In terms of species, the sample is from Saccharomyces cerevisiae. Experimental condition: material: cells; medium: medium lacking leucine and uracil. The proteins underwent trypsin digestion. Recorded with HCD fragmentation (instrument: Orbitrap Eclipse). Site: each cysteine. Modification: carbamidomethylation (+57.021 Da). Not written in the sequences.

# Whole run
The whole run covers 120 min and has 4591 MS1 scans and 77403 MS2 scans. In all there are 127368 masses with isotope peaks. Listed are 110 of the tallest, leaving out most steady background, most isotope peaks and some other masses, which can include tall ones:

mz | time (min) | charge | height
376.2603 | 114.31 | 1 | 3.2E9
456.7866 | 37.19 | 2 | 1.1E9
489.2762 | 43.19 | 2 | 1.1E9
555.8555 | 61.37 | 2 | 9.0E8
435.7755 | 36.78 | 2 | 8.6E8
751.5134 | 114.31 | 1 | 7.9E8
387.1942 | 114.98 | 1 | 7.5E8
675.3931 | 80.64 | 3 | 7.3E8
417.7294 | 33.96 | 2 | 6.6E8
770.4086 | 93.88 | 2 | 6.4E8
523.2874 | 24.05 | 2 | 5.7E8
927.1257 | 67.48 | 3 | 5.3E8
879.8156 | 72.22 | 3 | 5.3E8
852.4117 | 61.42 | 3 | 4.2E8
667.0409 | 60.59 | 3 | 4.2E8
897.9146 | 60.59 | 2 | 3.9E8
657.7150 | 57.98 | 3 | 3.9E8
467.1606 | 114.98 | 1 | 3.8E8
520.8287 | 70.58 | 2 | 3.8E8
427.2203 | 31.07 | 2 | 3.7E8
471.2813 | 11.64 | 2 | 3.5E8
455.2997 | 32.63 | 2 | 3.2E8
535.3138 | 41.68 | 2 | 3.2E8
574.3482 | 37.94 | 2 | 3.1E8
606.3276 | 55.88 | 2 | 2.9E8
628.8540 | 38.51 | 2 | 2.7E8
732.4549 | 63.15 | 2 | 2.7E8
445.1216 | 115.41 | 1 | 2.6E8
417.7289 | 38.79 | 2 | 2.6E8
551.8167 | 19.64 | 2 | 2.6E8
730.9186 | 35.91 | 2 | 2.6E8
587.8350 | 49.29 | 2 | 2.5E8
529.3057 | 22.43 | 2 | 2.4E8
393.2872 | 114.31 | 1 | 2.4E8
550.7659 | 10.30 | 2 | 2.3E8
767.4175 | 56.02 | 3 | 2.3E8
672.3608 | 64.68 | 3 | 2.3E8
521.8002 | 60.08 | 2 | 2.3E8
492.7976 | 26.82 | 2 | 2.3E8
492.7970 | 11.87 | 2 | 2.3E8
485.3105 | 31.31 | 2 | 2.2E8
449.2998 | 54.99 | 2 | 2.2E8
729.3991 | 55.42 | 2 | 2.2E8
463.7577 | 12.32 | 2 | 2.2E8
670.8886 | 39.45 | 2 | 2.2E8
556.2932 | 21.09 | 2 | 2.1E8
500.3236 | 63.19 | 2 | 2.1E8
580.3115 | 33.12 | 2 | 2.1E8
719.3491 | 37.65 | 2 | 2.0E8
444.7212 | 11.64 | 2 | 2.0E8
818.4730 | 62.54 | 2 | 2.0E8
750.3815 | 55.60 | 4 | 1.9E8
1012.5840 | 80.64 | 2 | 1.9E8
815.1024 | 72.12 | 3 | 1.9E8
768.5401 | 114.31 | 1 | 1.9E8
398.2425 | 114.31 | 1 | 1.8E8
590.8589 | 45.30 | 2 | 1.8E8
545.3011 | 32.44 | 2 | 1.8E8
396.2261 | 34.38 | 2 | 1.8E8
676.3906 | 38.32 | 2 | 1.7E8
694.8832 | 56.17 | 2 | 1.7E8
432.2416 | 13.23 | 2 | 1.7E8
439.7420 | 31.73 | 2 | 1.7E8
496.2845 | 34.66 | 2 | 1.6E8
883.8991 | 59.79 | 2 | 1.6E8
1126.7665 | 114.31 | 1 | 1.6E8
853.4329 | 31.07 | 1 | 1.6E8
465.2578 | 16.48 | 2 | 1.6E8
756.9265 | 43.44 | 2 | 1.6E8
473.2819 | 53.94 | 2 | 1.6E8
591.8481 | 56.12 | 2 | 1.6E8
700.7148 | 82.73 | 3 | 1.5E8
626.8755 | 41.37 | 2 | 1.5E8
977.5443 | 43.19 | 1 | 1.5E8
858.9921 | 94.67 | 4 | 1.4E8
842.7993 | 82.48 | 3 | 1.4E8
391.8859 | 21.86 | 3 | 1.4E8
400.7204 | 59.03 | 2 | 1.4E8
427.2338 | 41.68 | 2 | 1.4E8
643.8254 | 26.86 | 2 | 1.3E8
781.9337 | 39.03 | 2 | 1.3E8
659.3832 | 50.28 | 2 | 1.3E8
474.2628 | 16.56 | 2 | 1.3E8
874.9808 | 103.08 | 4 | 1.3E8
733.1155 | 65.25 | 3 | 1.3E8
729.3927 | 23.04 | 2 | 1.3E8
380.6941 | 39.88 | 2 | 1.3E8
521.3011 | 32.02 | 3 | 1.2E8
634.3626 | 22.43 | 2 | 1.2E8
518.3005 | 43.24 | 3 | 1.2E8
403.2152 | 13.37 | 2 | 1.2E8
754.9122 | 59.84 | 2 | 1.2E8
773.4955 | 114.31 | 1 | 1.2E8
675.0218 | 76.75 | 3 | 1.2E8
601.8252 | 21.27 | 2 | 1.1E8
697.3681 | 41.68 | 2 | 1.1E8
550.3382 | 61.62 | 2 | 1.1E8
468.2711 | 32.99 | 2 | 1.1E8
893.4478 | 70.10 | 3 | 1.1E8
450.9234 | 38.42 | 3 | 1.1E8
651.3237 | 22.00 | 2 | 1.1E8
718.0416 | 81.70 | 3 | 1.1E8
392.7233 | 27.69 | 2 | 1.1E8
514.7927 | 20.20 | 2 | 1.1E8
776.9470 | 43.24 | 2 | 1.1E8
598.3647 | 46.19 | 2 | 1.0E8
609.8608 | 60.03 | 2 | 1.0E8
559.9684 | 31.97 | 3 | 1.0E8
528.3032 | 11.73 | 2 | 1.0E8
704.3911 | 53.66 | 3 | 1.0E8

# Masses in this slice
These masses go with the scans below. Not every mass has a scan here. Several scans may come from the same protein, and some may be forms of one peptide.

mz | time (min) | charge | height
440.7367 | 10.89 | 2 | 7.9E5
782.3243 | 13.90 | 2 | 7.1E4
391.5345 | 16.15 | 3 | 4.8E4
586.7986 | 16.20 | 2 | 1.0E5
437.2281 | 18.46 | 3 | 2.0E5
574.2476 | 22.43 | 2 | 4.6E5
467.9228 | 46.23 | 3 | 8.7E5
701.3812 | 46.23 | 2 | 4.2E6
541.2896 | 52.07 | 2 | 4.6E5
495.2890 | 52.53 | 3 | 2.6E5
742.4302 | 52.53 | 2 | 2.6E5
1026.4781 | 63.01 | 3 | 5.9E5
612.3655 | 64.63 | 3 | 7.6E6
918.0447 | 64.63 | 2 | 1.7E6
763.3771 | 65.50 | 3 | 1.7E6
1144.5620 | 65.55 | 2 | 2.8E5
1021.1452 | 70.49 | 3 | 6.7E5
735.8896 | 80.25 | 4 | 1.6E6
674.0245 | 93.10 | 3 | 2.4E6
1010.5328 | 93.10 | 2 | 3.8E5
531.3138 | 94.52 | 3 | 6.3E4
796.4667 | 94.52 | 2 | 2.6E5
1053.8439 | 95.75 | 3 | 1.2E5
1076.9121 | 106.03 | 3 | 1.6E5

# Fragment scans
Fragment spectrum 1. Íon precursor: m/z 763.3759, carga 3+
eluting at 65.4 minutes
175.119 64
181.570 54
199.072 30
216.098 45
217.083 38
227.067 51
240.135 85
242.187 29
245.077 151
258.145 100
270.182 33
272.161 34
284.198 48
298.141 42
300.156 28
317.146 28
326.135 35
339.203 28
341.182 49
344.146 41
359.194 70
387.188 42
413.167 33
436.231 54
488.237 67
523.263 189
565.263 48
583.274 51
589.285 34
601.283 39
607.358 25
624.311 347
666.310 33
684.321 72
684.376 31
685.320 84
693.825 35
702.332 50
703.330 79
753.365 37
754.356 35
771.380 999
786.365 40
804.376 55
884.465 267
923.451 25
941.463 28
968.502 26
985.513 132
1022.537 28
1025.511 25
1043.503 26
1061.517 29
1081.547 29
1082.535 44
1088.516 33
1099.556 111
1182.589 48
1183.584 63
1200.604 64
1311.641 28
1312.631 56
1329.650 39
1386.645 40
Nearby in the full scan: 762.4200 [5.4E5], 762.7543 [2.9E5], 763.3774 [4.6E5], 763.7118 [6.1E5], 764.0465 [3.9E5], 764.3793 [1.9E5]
Peak identities: 175.119 y1, 216.098 internal TN, 217.083 a2, 227.067 b2-H2O, 240.135 internal SK(+42.01)-H2O, 245.077 b2, 258.145 internal SK(+42.01), 272.161 internal K(+42.01)T, 300.156 internal K(+42.01)E, 317.146 internal TNT, 326.135 b3-H2O, 341.182 internal SK(+42.01)T-H2O, 344.146 b3, 359.194 internal SK(+42.01)T, 387.188 internal SK(+42.01)E, 413.167 b4-H2O, 436.231 y3, 488.237 internal TSK(+42.01)E, 523.263 y4, 583.274 b5-H2O, 601.283 b5, 624.311 y5, 684.321 b6-H2O, 693.825 b12-H2O++, 702.332 b6, 753.365 y6-H2O, 754.356 y6-NH3, 771.380 y6, 884.465 y7, 941.463 b8-H2O, 985.513 y8, 1081.547 y9-H2O, 1082.535 y9-NH3, 1088.516 b9, 1099.556 y9, 1182.589 y10-H2O, 1183.584 y10-NH3, 1200.604 y10, 1311.641 y11-H2O, 1312.631 y11-NH3, 1329.650 y11, 1386.645 b12-H2O
Proposed sequence: EDVSK(+42.01)TSK(+42.01)ETNTIFTSFNR
How sure: good, 90%

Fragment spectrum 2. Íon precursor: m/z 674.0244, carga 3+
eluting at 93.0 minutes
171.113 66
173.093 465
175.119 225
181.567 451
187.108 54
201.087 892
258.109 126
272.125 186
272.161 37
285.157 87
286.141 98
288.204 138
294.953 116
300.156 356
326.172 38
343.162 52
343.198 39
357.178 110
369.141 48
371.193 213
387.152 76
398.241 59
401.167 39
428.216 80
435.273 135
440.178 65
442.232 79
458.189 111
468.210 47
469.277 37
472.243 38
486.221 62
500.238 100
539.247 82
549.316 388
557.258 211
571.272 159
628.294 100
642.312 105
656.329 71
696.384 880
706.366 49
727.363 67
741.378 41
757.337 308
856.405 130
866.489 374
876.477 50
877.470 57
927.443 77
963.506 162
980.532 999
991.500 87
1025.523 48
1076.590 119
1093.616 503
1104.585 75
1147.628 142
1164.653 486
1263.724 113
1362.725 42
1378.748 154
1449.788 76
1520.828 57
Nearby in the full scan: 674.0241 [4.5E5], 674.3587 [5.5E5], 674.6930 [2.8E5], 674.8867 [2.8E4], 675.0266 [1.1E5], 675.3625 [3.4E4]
Peak identities: 171.113 internal VA, 173.093 a2, 175.119 y1, 201.087 b2, 258.109 internal AAD, 272.125 internal AEA, 272.161 a3, 285.157 internal NK(+42.01), 286.141 internal ADV, 288.204 y2, 300.156 b3, 343.162 internal AEAA, 343.198 a4, 357.178 internal AADV, 371.193 b4, 387.152 internal EAAD, 398.241 internal LNK(+42.01), 435.273 y3, 469.277 internal ALNK(+42.01), 472.243 a5, 500.238 b5, 549.316 y4, 571.272 b6, 642.312 b7, 696.384 y5, 757.337 b8, 856.405 b9, 866.489 y6, 927.443 b10, 963.506 y7-NH3, 980.532 y7, 1076.590 y8-NH3, 1093.616 y8, 1147.628 y9-NH3, 1164.653 y9, 1263.724 y10, 1378.748 y11, 1449.788 y12, 1520.828 y13
Proposed sequence: AEVAEAADVALNK(+42.01)FNFLR
How sure: firm, 99%

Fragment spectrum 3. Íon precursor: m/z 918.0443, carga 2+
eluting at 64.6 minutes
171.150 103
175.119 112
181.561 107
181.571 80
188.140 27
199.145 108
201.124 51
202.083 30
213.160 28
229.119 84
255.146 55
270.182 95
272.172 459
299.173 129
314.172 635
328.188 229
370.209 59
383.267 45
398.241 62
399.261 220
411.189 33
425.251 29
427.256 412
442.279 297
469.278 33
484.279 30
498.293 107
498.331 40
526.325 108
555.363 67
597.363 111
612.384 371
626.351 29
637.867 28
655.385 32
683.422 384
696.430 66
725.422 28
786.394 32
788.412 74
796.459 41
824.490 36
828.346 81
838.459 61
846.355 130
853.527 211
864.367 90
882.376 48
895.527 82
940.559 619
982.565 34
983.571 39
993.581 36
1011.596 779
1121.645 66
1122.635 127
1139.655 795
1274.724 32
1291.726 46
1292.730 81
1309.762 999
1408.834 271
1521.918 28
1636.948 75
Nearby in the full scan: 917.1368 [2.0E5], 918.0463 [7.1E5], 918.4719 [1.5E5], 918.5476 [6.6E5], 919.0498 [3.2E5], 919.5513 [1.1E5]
Peak identities: 171.150 a2, 175.119 y1, 199.145 b2, 201.124 internal DL-CO, 213.160 internal LV, 229.119 internal DL, 255.146 y2-NH3, 270.182 internal VK(+42.01), 272.172 y2, 299.173 internal K(+42.01)Q, 314.172 b3, 328.188 internal VDL, 370.209 internal K(+42.01)QA, 383.267 internal LVK(+42.01), 398.241 internal VK(+42.01)Q, 399.261 a4, 425.251 y3-NH3, 427.256 b4, 442.279 y3, 469.278 internal VK(+42.01)QA, 498.293 internal DLVK(+42.01), 498.331 a5, 526.325 b5, 555.363 y4, 612.384 y5, 655.385 y11++, 683.422 y6, 696.430 b6, 824.490 b7, 853.527 y7, 895.527 b8, 940.559 y8, 982.565 b9, 983.571 b9 iso1, 993.581 y9-H2O, 1011.596 y9, 1121.645 y10-H2O, 1122.635 y10-NH3, 1139.655 y10, 1292.730 y11-NH3, 1309.762 y11, 1408.834 y12, 1521.918 y13, 1636.948 y14
Proposed sequence: VVDLVK(+42.01)QASK(+42.01)AGLK(+42.01)PR
How sure: good, 90%

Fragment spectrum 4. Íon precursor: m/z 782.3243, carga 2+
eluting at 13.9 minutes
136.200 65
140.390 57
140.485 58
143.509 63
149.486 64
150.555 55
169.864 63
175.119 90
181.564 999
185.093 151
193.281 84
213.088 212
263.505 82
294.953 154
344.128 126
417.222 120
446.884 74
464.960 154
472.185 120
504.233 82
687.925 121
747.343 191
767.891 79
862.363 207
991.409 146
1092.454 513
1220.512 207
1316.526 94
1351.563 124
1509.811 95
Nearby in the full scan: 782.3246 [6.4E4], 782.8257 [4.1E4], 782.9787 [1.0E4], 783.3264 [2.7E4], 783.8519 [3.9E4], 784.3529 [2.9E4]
Peak identities: 175.119 y1, 185.093 a2, 213.088 b2, 344.128 b3, 417.222 y4, 472.185 b4, 747.343 y7, 862.363 y8, 991.409 y9, 1092.454 y10, 1220.512 y11, 1351.563 y12
Proposed sequence: DPMQTEDSQDGANR
How sure: firm, 99%

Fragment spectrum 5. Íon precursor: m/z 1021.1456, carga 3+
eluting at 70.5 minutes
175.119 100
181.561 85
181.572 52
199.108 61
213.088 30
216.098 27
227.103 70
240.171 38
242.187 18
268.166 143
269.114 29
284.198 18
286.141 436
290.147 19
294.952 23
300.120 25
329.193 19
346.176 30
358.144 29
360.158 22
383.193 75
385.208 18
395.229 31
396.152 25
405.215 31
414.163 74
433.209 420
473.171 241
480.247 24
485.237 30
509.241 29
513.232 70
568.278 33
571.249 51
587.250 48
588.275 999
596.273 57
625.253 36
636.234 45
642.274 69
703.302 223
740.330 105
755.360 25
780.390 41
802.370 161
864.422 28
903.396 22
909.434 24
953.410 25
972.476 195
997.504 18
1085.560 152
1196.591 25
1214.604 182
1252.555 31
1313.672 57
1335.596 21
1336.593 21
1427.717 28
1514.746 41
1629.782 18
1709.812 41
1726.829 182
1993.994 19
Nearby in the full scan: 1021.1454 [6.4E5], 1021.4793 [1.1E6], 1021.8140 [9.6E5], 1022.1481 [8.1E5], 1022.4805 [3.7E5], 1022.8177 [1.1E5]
Peak identities: 175.119 y1, 199.108 internal PE-CO, 213.088 internal DP, 227.103 internal PE, 240.171 internal PK(+42.01)-CO, 268.166 internal PK(+42.01), 269.114 b2-NH3, 284.198 internal IK(+42.01), 286.141 b2, 290.147 y2, 300.120 internal PDS, 358.144 internal PEM, 383.193 internal DPK(+42.01), 385.208 internal K(+42.01)VD, 405.215 a3, 414.163 internal PDSN, 433.209 b3, 473.171 internal PEMD, 480.247 internal DPK(+42.01)P, 513.232 internal PDSNV, 568.278 a4, 571.249 y5-NH3, 588.275 y5, 596.273 b4, 642.274 internal PDSNVE, 703.302 y6, 740.330 internal PEMDPK(+42.01), 802.370 y7, 953.410 b7, 972.476 y8, 997.504 y17++, 1085.560 y9, 1196.591 y10-H2O, 1214.604 y10, 1313.672 y11, 1335.596 b10, 1336.593 b10 iso1, 1427.717 y12, 1514.746 y13, 1629.782 y14, 1709.812 y15-NH3, 1726.829 y15, 1993.994 y17
Proposed sequence: DK(+42.01)FYPEMDPK(+42.01)PDSNVEIK(+42.01)VDPNSDR
How sure: good, 90%

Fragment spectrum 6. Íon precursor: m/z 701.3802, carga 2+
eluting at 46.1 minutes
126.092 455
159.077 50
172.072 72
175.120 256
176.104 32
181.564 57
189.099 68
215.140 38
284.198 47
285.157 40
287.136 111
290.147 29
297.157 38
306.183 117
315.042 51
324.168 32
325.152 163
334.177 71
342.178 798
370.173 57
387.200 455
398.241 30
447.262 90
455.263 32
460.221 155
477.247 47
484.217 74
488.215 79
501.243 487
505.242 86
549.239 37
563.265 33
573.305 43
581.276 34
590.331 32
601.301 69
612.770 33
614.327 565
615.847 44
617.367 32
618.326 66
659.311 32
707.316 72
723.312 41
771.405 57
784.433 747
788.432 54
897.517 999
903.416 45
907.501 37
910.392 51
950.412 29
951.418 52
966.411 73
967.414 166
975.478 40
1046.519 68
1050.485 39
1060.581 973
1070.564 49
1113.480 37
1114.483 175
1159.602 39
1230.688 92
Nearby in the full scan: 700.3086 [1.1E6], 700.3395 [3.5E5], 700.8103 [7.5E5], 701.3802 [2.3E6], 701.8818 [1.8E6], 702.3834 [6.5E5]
Peak identities: 126.092 imm K(ac)-NH3, 172.072 b2, 175.120 y1, 284.198 internal LK(+42.01), 285.157 internal NK(+42.01), 290.147 y2, 306.183 internal K(+42.01)Y-CO, 324.168 b3-H2O, 325.152 b3-NH3, 334.177 internal K(+42.01)Y, 342.178 b3, 370.173 y3-NH3, 387.200 y3, 398.241 internal K(+42.01)LN, 447.262 internal K(+42.01)YL, 477.247 a4, 484.217 y4-NH3, 488.215 b4-NH3, 501.243 y4, 505.242 b4, 590.331 a5, 601.301 b5-NH3, 614.327 y5, 615.847 y9++, 617.367 internal K(+42.01)YLK(+42.01), 618.326 b5, 771.405 b6-NH3, 784.433 y6, 788.432 b6, 897.517 y7, 1060.581 y8, 1230.688 y9
Proposed sequence: GNK(+42.01)YLK(+42.01)LNPDR
How sure: good, 90%

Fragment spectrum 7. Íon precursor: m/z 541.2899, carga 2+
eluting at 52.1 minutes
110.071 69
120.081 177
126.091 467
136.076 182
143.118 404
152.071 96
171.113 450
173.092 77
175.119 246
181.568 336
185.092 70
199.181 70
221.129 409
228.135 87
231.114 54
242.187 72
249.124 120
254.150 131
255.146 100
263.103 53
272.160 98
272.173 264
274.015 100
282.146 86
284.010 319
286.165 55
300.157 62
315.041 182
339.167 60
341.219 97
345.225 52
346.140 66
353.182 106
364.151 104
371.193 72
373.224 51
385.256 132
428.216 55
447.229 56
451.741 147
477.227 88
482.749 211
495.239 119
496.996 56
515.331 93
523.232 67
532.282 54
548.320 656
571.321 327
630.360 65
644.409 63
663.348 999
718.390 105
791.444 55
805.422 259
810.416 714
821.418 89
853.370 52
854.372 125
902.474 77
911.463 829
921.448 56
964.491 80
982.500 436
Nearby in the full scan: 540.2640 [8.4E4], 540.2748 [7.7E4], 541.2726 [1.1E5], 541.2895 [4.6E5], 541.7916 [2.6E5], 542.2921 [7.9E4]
Peak identities: 120.081 imm F, 136.076 imm Y, 143.118 a2, 171.113 b2, 173.092 internal AT, 175.119 y1, 221.129 internal TF-CO, 231.114 internal TF-H2O, 249.124 internal TF, 254.150 b3-H2O, 255.146 y2-NH3, 263.103 internal FD, 272.160 b3, 272.173 y2, 346.140 internal TFD-H2O, 364.151 internal TFD, 385.256 y3, 447.229 y7-H2O++, 482.749 y8-H2O++, 532.282 p-H2O++, 548.320 y4, 663.348 y5, 911.463 y7, 964.491 y8-H2O, 982.500 y8
Proposed sequence: VATFDYIPR
How sure: firm, 99%

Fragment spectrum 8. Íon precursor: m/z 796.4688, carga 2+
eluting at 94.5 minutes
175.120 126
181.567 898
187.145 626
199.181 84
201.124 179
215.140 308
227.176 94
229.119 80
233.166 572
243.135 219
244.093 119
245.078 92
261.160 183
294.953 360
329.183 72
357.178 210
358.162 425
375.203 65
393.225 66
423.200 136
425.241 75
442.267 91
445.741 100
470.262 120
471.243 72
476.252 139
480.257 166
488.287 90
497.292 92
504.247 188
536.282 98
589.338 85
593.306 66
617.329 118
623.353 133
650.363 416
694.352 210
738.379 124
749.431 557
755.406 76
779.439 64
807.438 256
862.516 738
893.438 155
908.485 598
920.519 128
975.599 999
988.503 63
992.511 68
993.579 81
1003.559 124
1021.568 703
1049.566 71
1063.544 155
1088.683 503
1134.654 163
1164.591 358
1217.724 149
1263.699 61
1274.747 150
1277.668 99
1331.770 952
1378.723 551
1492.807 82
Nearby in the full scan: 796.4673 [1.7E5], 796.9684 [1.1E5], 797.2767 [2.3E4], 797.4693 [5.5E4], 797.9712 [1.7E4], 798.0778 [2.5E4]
Peak identities: 175.120 y1, 233.166 a2, 244.093 internal GGE, 261.160 b2, 357.178 internal LGGE, 375.203 b4, 393.225 y3, 476.252 a5, 480.257 y4, 504.247 b5, 589.338 a6, 617.329 b6, 650.363 y5, 749.431 y6, 862.516 y7, 975.599 y8, 1088.683 y9, 1217.724 y10, 1274.747 y11, 1331.770 y12
Proposed sequence: FLGGEILLVK(+42.01)SFAR
How sure: firm, 99%

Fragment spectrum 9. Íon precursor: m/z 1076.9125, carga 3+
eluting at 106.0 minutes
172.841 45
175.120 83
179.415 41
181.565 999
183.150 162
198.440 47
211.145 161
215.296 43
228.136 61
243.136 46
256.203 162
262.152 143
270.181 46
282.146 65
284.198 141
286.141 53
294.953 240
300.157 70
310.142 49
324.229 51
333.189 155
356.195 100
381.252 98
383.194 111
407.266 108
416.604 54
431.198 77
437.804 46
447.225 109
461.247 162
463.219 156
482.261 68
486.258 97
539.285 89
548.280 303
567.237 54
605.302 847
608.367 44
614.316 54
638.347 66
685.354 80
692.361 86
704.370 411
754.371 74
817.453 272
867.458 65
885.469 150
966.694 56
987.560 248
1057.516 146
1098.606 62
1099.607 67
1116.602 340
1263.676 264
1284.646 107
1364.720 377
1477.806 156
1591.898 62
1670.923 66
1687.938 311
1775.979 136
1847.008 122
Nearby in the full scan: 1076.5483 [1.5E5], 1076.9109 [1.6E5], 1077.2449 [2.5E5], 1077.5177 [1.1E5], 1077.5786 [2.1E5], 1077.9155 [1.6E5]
Peak identities: 175.120 y1, 183.150 internal PL-CO, 211.145 internal PL, 228.136 internal LN, 256.203 a2, 262.152 y2, 270.181 internal LVG, 282.146 internal EK(+42.01)-H2O, 284.198 b2, 286.141 internal LGD, 300.157 internal EK(+42.01), 324.229 internal PLL, 333.189 y3, 447.225 internal FEK(+42.01), 461.247 y5, 486.258 b4, 548.280 y6, 605.302 y7, 614.316 b5, 685.354 b6, 692.361 b13++, 704.370 y8, 754.371 b7-H2O, 817.453 y9, 867.458 b8-H2O, 885.469 b8, 987.560 y10, 1057.516 b10, 1116.602 y11, 1263.676 y12, 1284.646 b12, 1364.720 y13, 1477.806 y14, 1670.923 y16-NH3, 1687.938 y16, 1847.008 b18-H2O
Proposed sequence: K(+42.01)LSDQASLGDLNVASPLLTFEK(+42.01)LVGSGAASR
How sure: good, 90%

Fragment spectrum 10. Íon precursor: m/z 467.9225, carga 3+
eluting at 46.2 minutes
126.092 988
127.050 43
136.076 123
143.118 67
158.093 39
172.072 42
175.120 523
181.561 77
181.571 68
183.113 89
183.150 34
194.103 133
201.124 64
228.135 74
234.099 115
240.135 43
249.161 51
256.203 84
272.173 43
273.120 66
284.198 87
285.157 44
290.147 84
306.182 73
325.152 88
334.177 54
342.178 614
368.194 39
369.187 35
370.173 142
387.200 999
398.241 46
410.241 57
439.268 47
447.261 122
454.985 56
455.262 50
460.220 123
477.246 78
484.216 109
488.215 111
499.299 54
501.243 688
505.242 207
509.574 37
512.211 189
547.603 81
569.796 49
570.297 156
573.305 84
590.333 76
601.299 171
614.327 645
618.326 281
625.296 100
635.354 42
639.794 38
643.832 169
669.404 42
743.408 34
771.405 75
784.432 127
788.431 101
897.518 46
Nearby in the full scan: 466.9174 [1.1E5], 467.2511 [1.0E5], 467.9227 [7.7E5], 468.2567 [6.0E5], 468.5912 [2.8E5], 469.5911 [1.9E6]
Same neutral mass as scan 6, in a different charge state and at about the same time. The peaks in common include scan 6's b6, y1, y2, y3, y4, y5, y6 and y7.
Peak identities: 126.092 imm K(ac)-NH3, 136.076 imm Y, 143.118 imm K(ac), 158.093 y1-NH3, 172.072 b2, 175.120 y1, 194.103 y3++, 228.135 internal LN, 256.203 internal LK(+42.01)-CO, 273.120 y2-NH3, 284.198 internal LK(+42.01), 285.157 internal NK(+42.01), 290.147 y2, 306.182 internal K(+42.01)Y-CO, 325.152 b3-NH3, 334.177 internal K(+42.01)Y, 342.178 b3, 369.187 y3-H2O, 370.173 y3-NH3, 387.200 y3, 398.241 internal K(+42.01)LN, 447.261 internal K(+42.01)YL, 477.246 a4, 484.216 y4-NH3, 488.215 b4-NH3, 501.243 y4, 505.242 b4, 590.333 a5, 601.299 b5-NH3, 614.327 y5, 618.326 b5, 771.405 b6-NH3, 784.432 y6, 788.431 b6, 897.518 y7
Proposed sequence: GNK(+42.01)YLK(+42.01)LNPDR
How sure: good, 90%

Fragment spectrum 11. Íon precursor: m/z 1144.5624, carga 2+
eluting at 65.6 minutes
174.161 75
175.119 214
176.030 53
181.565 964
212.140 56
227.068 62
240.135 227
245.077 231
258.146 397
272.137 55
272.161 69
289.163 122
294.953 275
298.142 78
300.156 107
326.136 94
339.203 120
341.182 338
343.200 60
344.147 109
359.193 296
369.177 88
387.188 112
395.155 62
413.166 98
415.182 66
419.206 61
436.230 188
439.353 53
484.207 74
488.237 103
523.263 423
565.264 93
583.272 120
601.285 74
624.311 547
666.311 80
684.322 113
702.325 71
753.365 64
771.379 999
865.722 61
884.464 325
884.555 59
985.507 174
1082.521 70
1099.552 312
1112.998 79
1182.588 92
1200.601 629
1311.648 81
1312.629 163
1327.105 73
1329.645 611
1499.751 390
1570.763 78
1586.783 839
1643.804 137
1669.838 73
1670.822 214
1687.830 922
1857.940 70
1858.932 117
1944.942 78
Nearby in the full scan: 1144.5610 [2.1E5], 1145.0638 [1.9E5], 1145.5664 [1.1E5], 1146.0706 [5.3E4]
Same neutral mass as scan 1, at another charge and at about the same time. The peaks in common include scan 1's y4, y5, y6, y7, y8, y9, y10 and y11.
Peak identities: 175.119 y1, 227.068 b2-H2O, 240.135 internal SK(+42.01)-H2O, 245.077 b2, 258.146 internal SK(+42.01), 272.137 y2-NH3, 272.161 internal K(+42.01)T, 289.163 y2, 300.156 internal K(+42.01)E, 326.136 b3-H2O, 341.182 internal SK(+42.01)T-H2O, 344.147 b3, 359.193 internal SK(+42.01)T, 369.177 internal SK(+42.01)E-H2O, 387.188 internal SK(+42.01)E, 413.166 b4-H2O, 419.206 y3-NH3, 436.230 y3, 488.237 internal TSK(+42.01)E, 523.263 y4, 583.272 b5-H2O, 601.285 b5, 624.311 y5, 684.322 b6-H2O, 702.325 b6, 753.365 y6-H2O, 771.379 y6, 884.464 y7, 985.507 y8, 1082.521 y9-NH3, 1099.552 y9, 1182.588 y10-H2O, 1200.601 y10, 1312.629 y11-NH3, 1329.645 y11, 1499.751 y12, 1586.783 y13, 1687.830 y14, 1857.940 y15, 1858.932 y15 iso1
Proposed sequence: EDVSK(+42.01)TSK(+42.01)ETNTIFTSFNR
How sure: good, 90%

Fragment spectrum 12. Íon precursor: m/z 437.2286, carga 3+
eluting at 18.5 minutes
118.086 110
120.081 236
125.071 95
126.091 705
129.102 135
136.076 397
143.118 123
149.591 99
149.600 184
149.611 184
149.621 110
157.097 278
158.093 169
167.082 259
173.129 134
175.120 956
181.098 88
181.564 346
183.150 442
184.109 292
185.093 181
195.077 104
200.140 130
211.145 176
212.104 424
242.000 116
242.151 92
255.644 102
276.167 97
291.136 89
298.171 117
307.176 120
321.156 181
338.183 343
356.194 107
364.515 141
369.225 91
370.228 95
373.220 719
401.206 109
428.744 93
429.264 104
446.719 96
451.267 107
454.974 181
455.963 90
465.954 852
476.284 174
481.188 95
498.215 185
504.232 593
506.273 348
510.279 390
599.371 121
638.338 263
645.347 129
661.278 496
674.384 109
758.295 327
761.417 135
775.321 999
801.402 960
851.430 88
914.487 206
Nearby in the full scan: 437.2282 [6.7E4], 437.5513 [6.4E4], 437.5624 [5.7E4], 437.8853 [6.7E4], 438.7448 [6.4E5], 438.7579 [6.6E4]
Peak identities: 136.076 imm Y, 157.097 a2, 158.093 y1-NH3, 167.082 b2-H2O, 175.120 y1, 185.093 b2, 255.644 y4++, 276.167 y2, 356.194 y3-NH3, 373.220 y3, 401.206 y6++, 506.273 y8++, 510.279 y4, 638.338 y5, 801.402 y6, 914.487 y7
Proposed sequence: SPNPIYQHPTR
How sure: firm, 99%

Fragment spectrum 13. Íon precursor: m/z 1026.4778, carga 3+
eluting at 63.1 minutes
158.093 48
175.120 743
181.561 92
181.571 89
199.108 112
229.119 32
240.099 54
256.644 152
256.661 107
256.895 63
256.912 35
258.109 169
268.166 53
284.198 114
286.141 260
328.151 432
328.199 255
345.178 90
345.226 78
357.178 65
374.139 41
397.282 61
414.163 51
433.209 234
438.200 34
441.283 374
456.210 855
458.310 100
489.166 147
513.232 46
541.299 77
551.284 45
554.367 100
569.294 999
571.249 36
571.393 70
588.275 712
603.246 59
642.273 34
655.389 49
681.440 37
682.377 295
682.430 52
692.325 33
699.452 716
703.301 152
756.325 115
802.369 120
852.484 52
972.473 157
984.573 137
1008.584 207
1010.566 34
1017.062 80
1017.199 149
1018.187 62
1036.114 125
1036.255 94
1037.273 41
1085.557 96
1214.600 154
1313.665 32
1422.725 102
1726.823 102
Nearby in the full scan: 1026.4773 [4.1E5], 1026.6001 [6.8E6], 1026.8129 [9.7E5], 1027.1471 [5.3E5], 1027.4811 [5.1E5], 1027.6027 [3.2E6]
Peak identities: 158.093 y1-NH3, 175.120 y1, 286.141 b2, 374.139 internal PEM(+15.99), 414.163 internal PDSN, 433.209 b3, 489.166 internal PEM(+15.99)D, 513.232 internal PDSNV, 571.249 y5-NH3, 588.275 y5, 642.273 internal PDSNVE, 703.301 y6, 756.325 internal PEM(+15.99)DPK(+42.01), 802.369 y7, 972.473 y8, 1085.557 y9, 1214.600 y10, 1313.665 y11, 1726.823 y15
Proposed sequence: DK(+42.01)FYPEM(+15.99)DPK(+42.01)PDSNVEIK(+42.01)VDPNSDR
How sure: tentative, 40%

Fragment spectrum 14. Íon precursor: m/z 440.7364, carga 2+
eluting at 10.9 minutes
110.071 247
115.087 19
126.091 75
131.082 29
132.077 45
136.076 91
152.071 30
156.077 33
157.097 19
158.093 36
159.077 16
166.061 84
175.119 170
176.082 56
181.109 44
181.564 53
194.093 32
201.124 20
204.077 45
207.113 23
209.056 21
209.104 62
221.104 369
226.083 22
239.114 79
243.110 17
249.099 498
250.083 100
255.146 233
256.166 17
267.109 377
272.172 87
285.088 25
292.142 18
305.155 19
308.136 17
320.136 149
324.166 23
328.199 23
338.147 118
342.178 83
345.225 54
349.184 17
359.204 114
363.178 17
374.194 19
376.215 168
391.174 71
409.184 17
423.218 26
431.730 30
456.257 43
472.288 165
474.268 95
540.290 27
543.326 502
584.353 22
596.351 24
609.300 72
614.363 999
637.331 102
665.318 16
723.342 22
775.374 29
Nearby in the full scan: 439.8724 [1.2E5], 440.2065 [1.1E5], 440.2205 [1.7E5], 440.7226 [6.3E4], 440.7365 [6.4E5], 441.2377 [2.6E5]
Peak identities: 110.071 imm H, 158.093 y1-NH3, 175.119 y1, 181.109 internal HA-CO, 201.124 internal LS, 209.104 internal HA, 239.114 a2, 249.099 b2-H2O, 255.146 y2-NH3, 256.166 internal AAL, 267.109 b2, 272.172 y2, 305.155 b6++, 320.136 b3-H2O, 338.147 b3, 342.178 y3-NH3, 359.204 y3, 376.215 y7++, 391.174 b4-H2O, 409.184 b4, 431.730 p-H2O++, 472.288 y4, 543.326 y5, 596.351 y6-H2O, 609.300 b6, 614.363 y6
Proposed sequence: EHAALSPR
How sure: firm, 99%

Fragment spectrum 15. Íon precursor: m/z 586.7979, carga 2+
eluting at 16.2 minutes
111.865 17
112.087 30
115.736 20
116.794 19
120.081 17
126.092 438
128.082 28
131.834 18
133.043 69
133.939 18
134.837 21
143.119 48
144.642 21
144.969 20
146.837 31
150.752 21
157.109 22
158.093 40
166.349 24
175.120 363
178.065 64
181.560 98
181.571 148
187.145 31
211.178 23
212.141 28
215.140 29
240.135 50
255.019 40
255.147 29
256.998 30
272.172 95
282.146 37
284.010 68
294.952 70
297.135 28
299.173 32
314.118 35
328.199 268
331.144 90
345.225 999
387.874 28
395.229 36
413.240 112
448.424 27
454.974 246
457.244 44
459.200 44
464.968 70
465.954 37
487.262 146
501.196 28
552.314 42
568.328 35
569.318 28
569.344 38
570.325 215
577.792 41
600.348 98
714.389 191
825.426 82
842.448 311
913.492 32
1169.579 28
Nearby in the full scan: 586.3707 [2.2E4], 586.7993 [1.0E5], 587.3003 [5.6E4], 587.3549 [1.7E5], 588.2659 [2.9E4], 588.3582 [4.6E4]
Peak identities: 112.087 imm R-NH3, 126.092 imm K(ac)-NH3, 133.043 a1, 143.119 imm K(ac), 157.109 y1-H2O, 158.093 y1-NH3, 175.120 y1, 255.147 y2-NH3, 272.172 y2, 314.118 b2-NH3, 331.144 b2, 459.200 b3, 487.262 y4, 577.792 p-H2O++, 600.348 y5, 714.389 y6, 825.426 y7-NH3, 842.448 y7
Proposed sequence: CK(+42.01)QNINTPR
How sure: firm, 98%

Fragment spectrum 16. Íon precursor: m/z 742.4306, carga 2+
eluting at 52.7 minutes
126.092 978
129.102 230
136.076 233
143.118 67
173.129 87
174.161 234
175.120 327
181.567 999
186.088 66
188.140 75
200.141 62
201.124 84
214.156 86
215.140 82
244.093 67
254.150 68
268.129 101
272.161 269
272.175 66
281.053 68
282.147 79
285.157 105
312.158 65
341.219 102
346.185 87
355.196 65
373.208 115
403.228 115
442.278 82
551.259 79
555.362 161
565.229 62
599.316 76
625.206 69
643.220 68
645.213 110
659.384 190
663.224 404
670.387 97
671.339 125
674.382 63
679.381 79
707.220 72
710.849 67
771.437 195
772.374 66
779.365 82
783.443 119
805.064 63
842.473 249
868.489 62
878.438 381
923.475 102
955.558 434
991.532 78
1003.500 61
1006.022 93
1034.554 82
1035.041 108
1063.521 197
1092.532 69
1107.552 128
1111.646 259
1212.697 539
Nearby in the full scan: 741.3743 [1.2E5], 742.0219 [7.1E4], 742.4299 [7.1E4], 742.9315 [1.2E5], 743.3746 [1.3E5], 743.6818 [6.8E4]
Peak identities: 126.092 imm K(ac)-NH3, 143.118 imm K(ac), 175.120 y1, 254.150 b2-H2O, 272.161 b2, 272.175 y2, 355.196 b3-H2O, 373.208 b3, 442.278 y3, 555.362 y4, 670.387 y5, 842.473 y7, 955.558 y8, 1111.646 y10
Proposed sequence: TK(+42.01)TGVLTADIK(+42.01)PR
How sure: good, 85%

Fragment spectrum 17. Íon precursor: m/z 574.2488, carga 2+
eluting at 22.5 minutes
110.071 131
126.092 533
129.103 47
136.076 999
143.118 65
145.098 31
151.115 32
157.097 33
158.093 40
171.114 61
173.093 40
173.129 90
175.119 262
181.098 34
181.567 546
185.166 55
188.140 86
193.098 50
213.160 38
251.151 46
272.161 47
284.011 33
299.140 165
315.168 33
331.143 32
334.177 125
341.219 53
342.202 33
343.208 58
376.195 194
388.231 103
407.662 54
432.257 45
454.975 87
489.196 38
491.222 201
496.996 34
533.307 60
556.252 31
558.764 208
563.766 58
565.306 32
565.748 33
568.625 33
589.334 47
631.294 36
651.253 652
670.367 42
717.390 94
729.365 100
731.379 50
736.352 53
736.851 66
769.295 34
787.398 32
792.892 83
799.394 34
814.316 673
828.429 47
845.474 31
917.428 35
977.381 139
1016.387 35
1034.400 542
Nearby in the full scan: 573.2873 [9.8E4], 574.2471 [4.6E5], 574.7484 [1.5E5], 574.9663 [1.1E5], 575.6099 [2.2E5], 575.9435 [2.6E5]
Peak identities: 136.076 imm Y, 143.118 a2, 158.093 y1-NH3, 171.114 b2, 175.119 y1, 334.177 b3, 376.195 y3, 407.662 y6++, 489.196 y7++, 491.222 y4, 651.253 y5, 814.316 y6, 977.381 y7, 1016.387 y8-H2O, 1034.400 y8
Proposed sequence: LGYYCDSNR
How sure: firm, 99%

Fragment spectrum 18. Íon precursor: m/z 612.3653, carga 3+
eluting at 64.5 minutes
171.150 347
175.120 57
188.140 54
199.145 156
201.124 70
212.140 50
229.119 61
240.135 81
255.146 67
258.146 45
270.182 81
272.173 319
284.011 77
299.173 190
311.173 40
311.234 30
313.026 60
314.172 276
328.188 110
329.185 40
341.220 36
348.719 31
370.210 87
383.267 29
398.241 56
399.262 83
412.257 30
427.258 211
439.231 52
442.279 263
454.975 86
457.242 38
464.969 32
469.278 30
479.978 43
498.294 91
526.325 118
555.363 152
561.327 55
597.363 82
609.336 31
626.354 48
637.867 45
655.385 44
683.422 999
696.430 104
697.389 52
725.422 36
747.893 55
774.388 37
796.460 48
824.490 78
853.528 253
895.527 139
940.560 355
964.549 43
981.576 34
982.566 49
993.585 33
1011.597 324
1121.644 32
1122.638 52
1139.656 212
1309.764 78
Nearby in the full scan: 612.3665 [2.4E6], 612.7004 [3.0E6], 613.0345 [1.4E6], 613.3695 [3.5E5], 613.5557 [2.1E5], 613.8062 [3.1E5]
Same neutral mass as scan 3, in a different charge state and at about the same time. Recurring here: that scan's y4, y6, y7, y8, y9, y10, y11 and y11++.
Peak identities: 171.150 a2, 175.120 y1, 199.145 b2, 201.124 internal DL-CO, 229.119 internal DL, 240.135 internal SK(+42.01)-H2O, 255.146 y2-NH3, 258.146 internal SK(+42.01), 270.182 internal VK(+42.01), 272.173 y2, 299.173 internal K(+42.01)Q, 311.173 internal ASK(+42.01)-H2O, 314.172 b3, 328.188 internal VDL, 329.185 internal ASK(+42.01), 341.220 internal GLK(+42.01), 348.719 b6++, 370.210 internal K(+42.01)QA, 383.267 internal LVK(+42.01), 398.241 internal VK(+42.01)Q, 399.262 a4, 412.257 internal K(+42.01)AGL, 427.258 b4, 442.279 y3, 457.242 internal K(+42.01)QAS, 469.278 internal VK(+42.01)QA, 498.294 internal DLVK(+42.01), 526.325 b5, 555.363 y4, 561.327 y10-H2O++, 655.385 y11++, 683.422 y6, 696.430 b6, 824.490 b7, 853.528 y7, 895.527 b8, 940.560 y8, 964.549 b9-H2O, 982.566 b9, 993.585 y9-H2O, 1011.597 y9, 1121.644 y10-H2O, 1122.638 y10-NH3, 1139.656 y10, 1309.764 y11
Proposed sequence: VVDLVK(+42.01)QASK(+42.01)AGLK(+42.01)PR
How sure: good, 90%

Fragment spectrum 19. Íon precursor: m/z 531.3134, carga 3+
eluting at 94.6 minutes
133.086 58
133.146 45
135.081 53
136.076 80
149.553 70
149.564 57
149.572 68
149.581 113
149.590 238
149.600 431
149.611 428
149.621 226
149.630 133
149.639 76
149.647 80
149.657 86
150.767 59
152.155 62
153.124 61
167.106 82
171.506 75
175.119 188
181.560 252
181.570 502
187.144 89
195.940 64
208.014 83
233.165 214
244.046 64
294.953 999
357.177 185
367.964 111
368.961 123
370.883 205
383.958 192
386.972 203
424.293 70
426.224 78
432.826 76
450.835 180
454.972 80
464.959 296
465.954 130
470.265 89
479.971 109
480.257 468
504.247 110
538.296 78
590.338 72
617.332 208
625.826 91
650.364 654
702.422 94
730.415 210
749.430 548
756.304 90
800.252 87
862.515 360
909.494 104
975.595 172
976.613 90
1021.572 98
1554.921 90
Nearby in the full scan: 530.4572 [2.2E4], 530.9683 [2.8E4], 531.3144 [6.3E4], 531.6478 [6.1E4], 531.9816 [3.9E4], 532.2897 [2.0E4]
Same neutral mass as scan 8, in a different charge state and at about the same time. The peaks in common include that scan's b5, b6, y1, y4, y5, y6, y7 and y8.
Peak identities: 175.119 y1, 233.165 a2, 357.177 internal LGGE, 480.257 y4, 504.247 b5, 617.332 b6, 650.364 y5, 702.422 a7, 730.415 b7, 749.430 y6, 862.515 y7, 975.595 y8
Proposed sequence: FLGGEILLVK(+42.01)SFAR
How sure: firm, 99%

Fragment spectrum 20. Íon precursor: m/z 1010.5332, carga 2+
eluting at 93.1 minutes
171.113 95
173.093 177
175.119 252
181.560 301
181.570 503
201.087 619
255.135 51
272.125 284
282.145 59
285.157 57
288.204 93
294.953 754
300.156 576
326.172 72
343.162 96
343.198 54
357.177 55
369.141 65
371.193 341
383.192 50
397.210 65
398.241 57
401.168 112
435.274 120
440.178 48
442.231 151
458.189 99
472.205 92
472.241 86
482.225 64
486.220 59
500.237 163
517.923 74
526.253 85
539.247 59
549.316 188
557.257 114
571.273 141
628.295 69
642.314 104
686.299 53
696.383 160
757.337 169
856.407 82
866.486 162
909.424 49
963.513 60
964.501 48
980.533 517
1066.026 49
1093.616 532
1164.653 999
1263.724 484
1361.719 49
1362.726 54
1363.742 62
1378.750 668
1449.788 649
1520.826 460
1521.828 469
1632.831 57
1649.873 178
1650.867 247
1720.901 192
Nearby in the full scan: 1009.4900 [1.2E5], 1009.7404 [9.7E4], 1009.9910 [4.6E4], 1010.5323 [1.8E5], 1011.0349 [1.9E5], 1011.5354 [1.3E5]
Same neutral mass as scan 2, at another charge and at about the same time. The peaks in common include scan 2's y6, y7, y8, y9, y10, y11, y12 and y13.
Peak identities: 171.113 internal VA, 173.093 a2, 175.119 y1, 201.087 b2, 272.125 internal AEA, 282.145 b3-H2O, 285.157 internal NK(+42.01), 288.204 y2, 300.156 b3, 343.162 internal AEAA, 343.198 a4, 357.177 internal AADV, 371.193 b4, 398.241 internal LNK(+42.01), 435.274 y3, 472.241 a5, 482.225 b5-H2O, 500.237 b5, 549.316 y4, 571.273 b6, 642.314 b7, 696.383 y5, 757.337 b8, 856.407 b9, 866.486 y6, 963.513 y7-NH3, 980.533 y7, 1093.616 y8, 1164.653 y9, 1263.724 y10, 1361.719 y11-NH3, 1362.726 y11-NH3 iso1, 1378.750 y11, 1449.788 y12, 1520.826 y13, 1521.828 y13 iso1, 1632.831 y14-NH3, 1649.873 y14, 1650.867 y14 iso1, 1720.901 y15
Proposed sequence: AEVAEAADVALNK(+42.01)FNFLR
How sure: firm, 99%

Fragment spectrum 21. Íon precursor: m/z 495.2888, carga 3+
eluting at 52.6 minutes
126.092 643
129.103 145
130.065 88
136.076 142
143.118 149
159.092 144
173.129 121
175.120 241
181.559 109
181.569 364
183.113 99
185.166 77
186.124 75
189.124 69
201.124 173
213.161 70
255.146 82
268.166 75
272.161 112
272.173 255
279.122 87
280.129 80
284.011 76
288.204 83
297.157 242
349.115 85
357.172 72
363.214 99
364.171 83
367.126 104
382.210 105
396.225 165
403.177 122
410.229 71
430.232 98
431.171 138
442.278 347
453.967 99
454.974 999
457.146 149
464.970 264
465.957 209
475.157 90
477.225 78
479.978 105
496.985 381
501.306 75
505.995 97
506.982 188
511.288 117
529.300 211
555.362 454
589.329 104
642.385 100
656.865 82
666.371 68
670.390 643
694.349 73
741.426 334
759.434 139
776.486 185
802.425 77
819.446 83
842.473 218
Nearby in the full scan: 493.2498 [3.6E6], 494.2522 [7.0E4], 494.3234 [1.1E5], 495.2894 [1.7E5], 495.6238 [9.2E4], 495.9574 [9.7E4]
Same neutral mass as scan 16, at another charge and at about the same time. Recurring here: that scan's b2, y1, y2, y3, y4, y5 and y7.
Peak identities: 126.092 imm K(ac)-NH3, 143.118 imm K(ac), 175.120 y1, 255.146 y2-NH3, 272.161 b2, 272.173 y2, 363.214 b7-H2O++, 430.232 b4, 442.278 y3, 501.306 a5, 511.288 b5-H2O, 529.300 b5, 555.362 y4, 642.385 b6, 670.390 y5, 741.426 y6, 842.473 y7
Proposed sequence: TK(+42.01)TGVLTADIK(+42.01)PR
How sure: good, 85%

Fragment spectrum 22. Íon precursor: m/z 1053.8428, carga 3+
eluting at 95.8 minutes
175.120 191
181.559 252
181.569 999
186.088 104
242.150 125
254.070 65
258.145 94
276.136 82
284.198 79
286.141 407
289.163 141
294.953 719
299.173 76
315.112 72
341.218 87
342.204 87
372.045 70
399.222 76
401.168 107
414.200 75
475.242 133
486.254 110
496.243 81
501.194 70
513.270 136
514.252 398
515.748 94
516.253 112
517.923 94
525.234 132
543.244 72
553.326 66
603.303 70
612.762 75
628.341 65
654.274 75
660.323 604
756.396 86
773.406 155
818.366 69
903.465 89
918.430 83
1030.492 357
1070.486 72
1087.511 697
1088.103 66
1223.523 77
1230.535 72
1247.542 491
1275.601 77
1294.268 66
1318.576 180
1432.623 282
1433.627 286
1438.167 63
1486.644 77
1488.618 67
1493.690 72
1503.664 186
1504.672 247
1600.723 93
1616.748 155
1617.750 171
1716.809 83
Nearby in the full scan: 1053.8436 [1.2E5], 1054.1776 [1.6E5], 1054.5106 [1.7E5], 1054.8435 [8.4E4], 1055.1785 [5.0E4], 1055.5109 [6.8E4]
Peak identities: 175.120 y1, 186.088 internal AN, 242.150 internal AK(+42.01), 258.145 a3, 276.136 internal FQ, 284.198 internal GII, 286.141 b3, 289.163 y2, 299.173 internal GAK(+42.01), 315.112 internal CGP, 341.218 internal AK(+42.01)V, 342.204 internal IID, 399.222 b4, 414.200 internal N(+0.98)GAK(+42.01), 475.242 y3, 486.254 a5, 496.243 b5-H2O, 514.252 b5, 515.748 y8++, 516.253 y8++ iso1, 603.303 y4, 660.323 y5, 756.396 b7-H2O, 773.406 y6, 1030.492 y8, 1070.486 y9-NH3, 1087.511 y9, 1247.542 y10, 1318.576 y11, 1432.623 y12, 1433.627 y12 iso1, 1486.644 y13-NH3, 1503.664 y13, 1504.672 y13 iso1, 1616.748 y14, 1617.750 y14 iso1
Proposed sequence: DGIIDIFQEN(+0.98)GAK(+42.01)VLANACGPCIGQWNR
How sure: good, 85%

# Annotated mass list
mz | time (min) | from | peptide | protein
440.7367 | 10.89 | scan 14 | EHAALSPR | ACO2
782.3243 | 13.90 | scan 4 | DPMQTEDSQDGANR | SEA4
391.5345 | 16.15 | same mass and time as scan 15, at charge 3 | CK(+42.01)QNINTPR | SEA4
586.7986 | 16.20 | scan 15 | CK(+42.01)QNINTPR | SEA4
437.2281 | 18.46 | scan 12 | SPNPIYQHPTR | SEA4
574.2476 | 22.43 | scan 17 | LGYYCDSNR | SEA4
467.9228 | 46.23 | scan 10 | GNK(+42.01)YLK(+42.01)LNPDR | ACO2
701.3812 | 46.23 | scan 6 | GNK(+42.01)YLK(+42.01)LNPDR | ACO2
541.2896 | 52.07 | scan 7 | VATFDYIPR | SEA4
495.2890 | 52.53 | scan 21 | TK(+42.01)TGVLTADIK(+42.01)PR | SEA4
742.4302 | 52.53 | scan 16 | TK(+42.01)TGVLTADIK(+42.01)PR | SEA4
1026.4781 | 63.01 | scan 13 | DK(+42.01)FYPEM(+15.99)DPK(+42.01)PDSNVEIK(+42.01)VDPNSDR (only a guess) | ACO2, if the peptide is right
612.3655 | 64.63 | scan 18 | VVDLVK(+42.01)QASK(+42.01)AGLK(+42.01)PR | ACO2
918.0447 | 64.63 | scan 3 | VVDLVK(+42.01)QASK(+42.01)AGLK(+42.01)PR | ACO2
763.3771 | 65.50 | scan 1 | EDVSK(+42.01)TSK(+42.01)ETNTIFTSFNR | ACO2
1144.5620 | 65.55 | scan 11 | EDVSK(+42.01)TSK(+42.01)ETNTIFTSFNR | ACO2
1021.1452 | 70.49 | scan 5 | DK(+42.01)FYPEMDPK(+42.01)PDSNVEIK(+42.01)VDPNSDR | ACO2
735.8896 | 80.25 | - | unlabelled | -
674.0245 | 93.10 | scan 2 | AEVAEAADVALNK(+42.01)FNFLR | ACO2
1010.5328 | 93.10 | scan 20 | AEVAEAADVALNK(+42.01)FNFLR | ACO2
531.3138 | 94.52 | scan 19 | FLGGEILLVK(+42.01)SFAR | ACO2
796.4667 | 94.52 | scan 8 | FLGGEILLVK(+42.01)SFAR | ACO2
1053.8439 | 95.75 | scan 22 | DGIIDIFQEN(+0.98)GAK(+42.01)VLANACGPCIGQWNR | ACO2
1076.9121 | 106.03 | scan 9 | K(+42.01)LSDQASLGDLNVASPLLTFEK(+42.01)LVGSGAASR | SEA4

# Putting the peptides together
- Scans 1, 2, 3, 5, 6, 8, 10, 11, 14, 18, 19, 20 and 22: 8 peptides of Homocitrate dehydratase, mitochondrial (ACO2, P39533). These scans cover residues 82-92, 310-327, 396-411, 430-476, 544-568 and 674-695 of its 789 residues. Scan 13 may belong here too.
- Scans 4, 7, 9, 12, 15, 16, 17 and 21: 7 peptides of SEH-associated protein 4 (SEA4, P38164). These scans cover residues 229-239, 270-300, 331-339, 369-377, 863-875, 884-892 and 976-989 of its 1038 residues.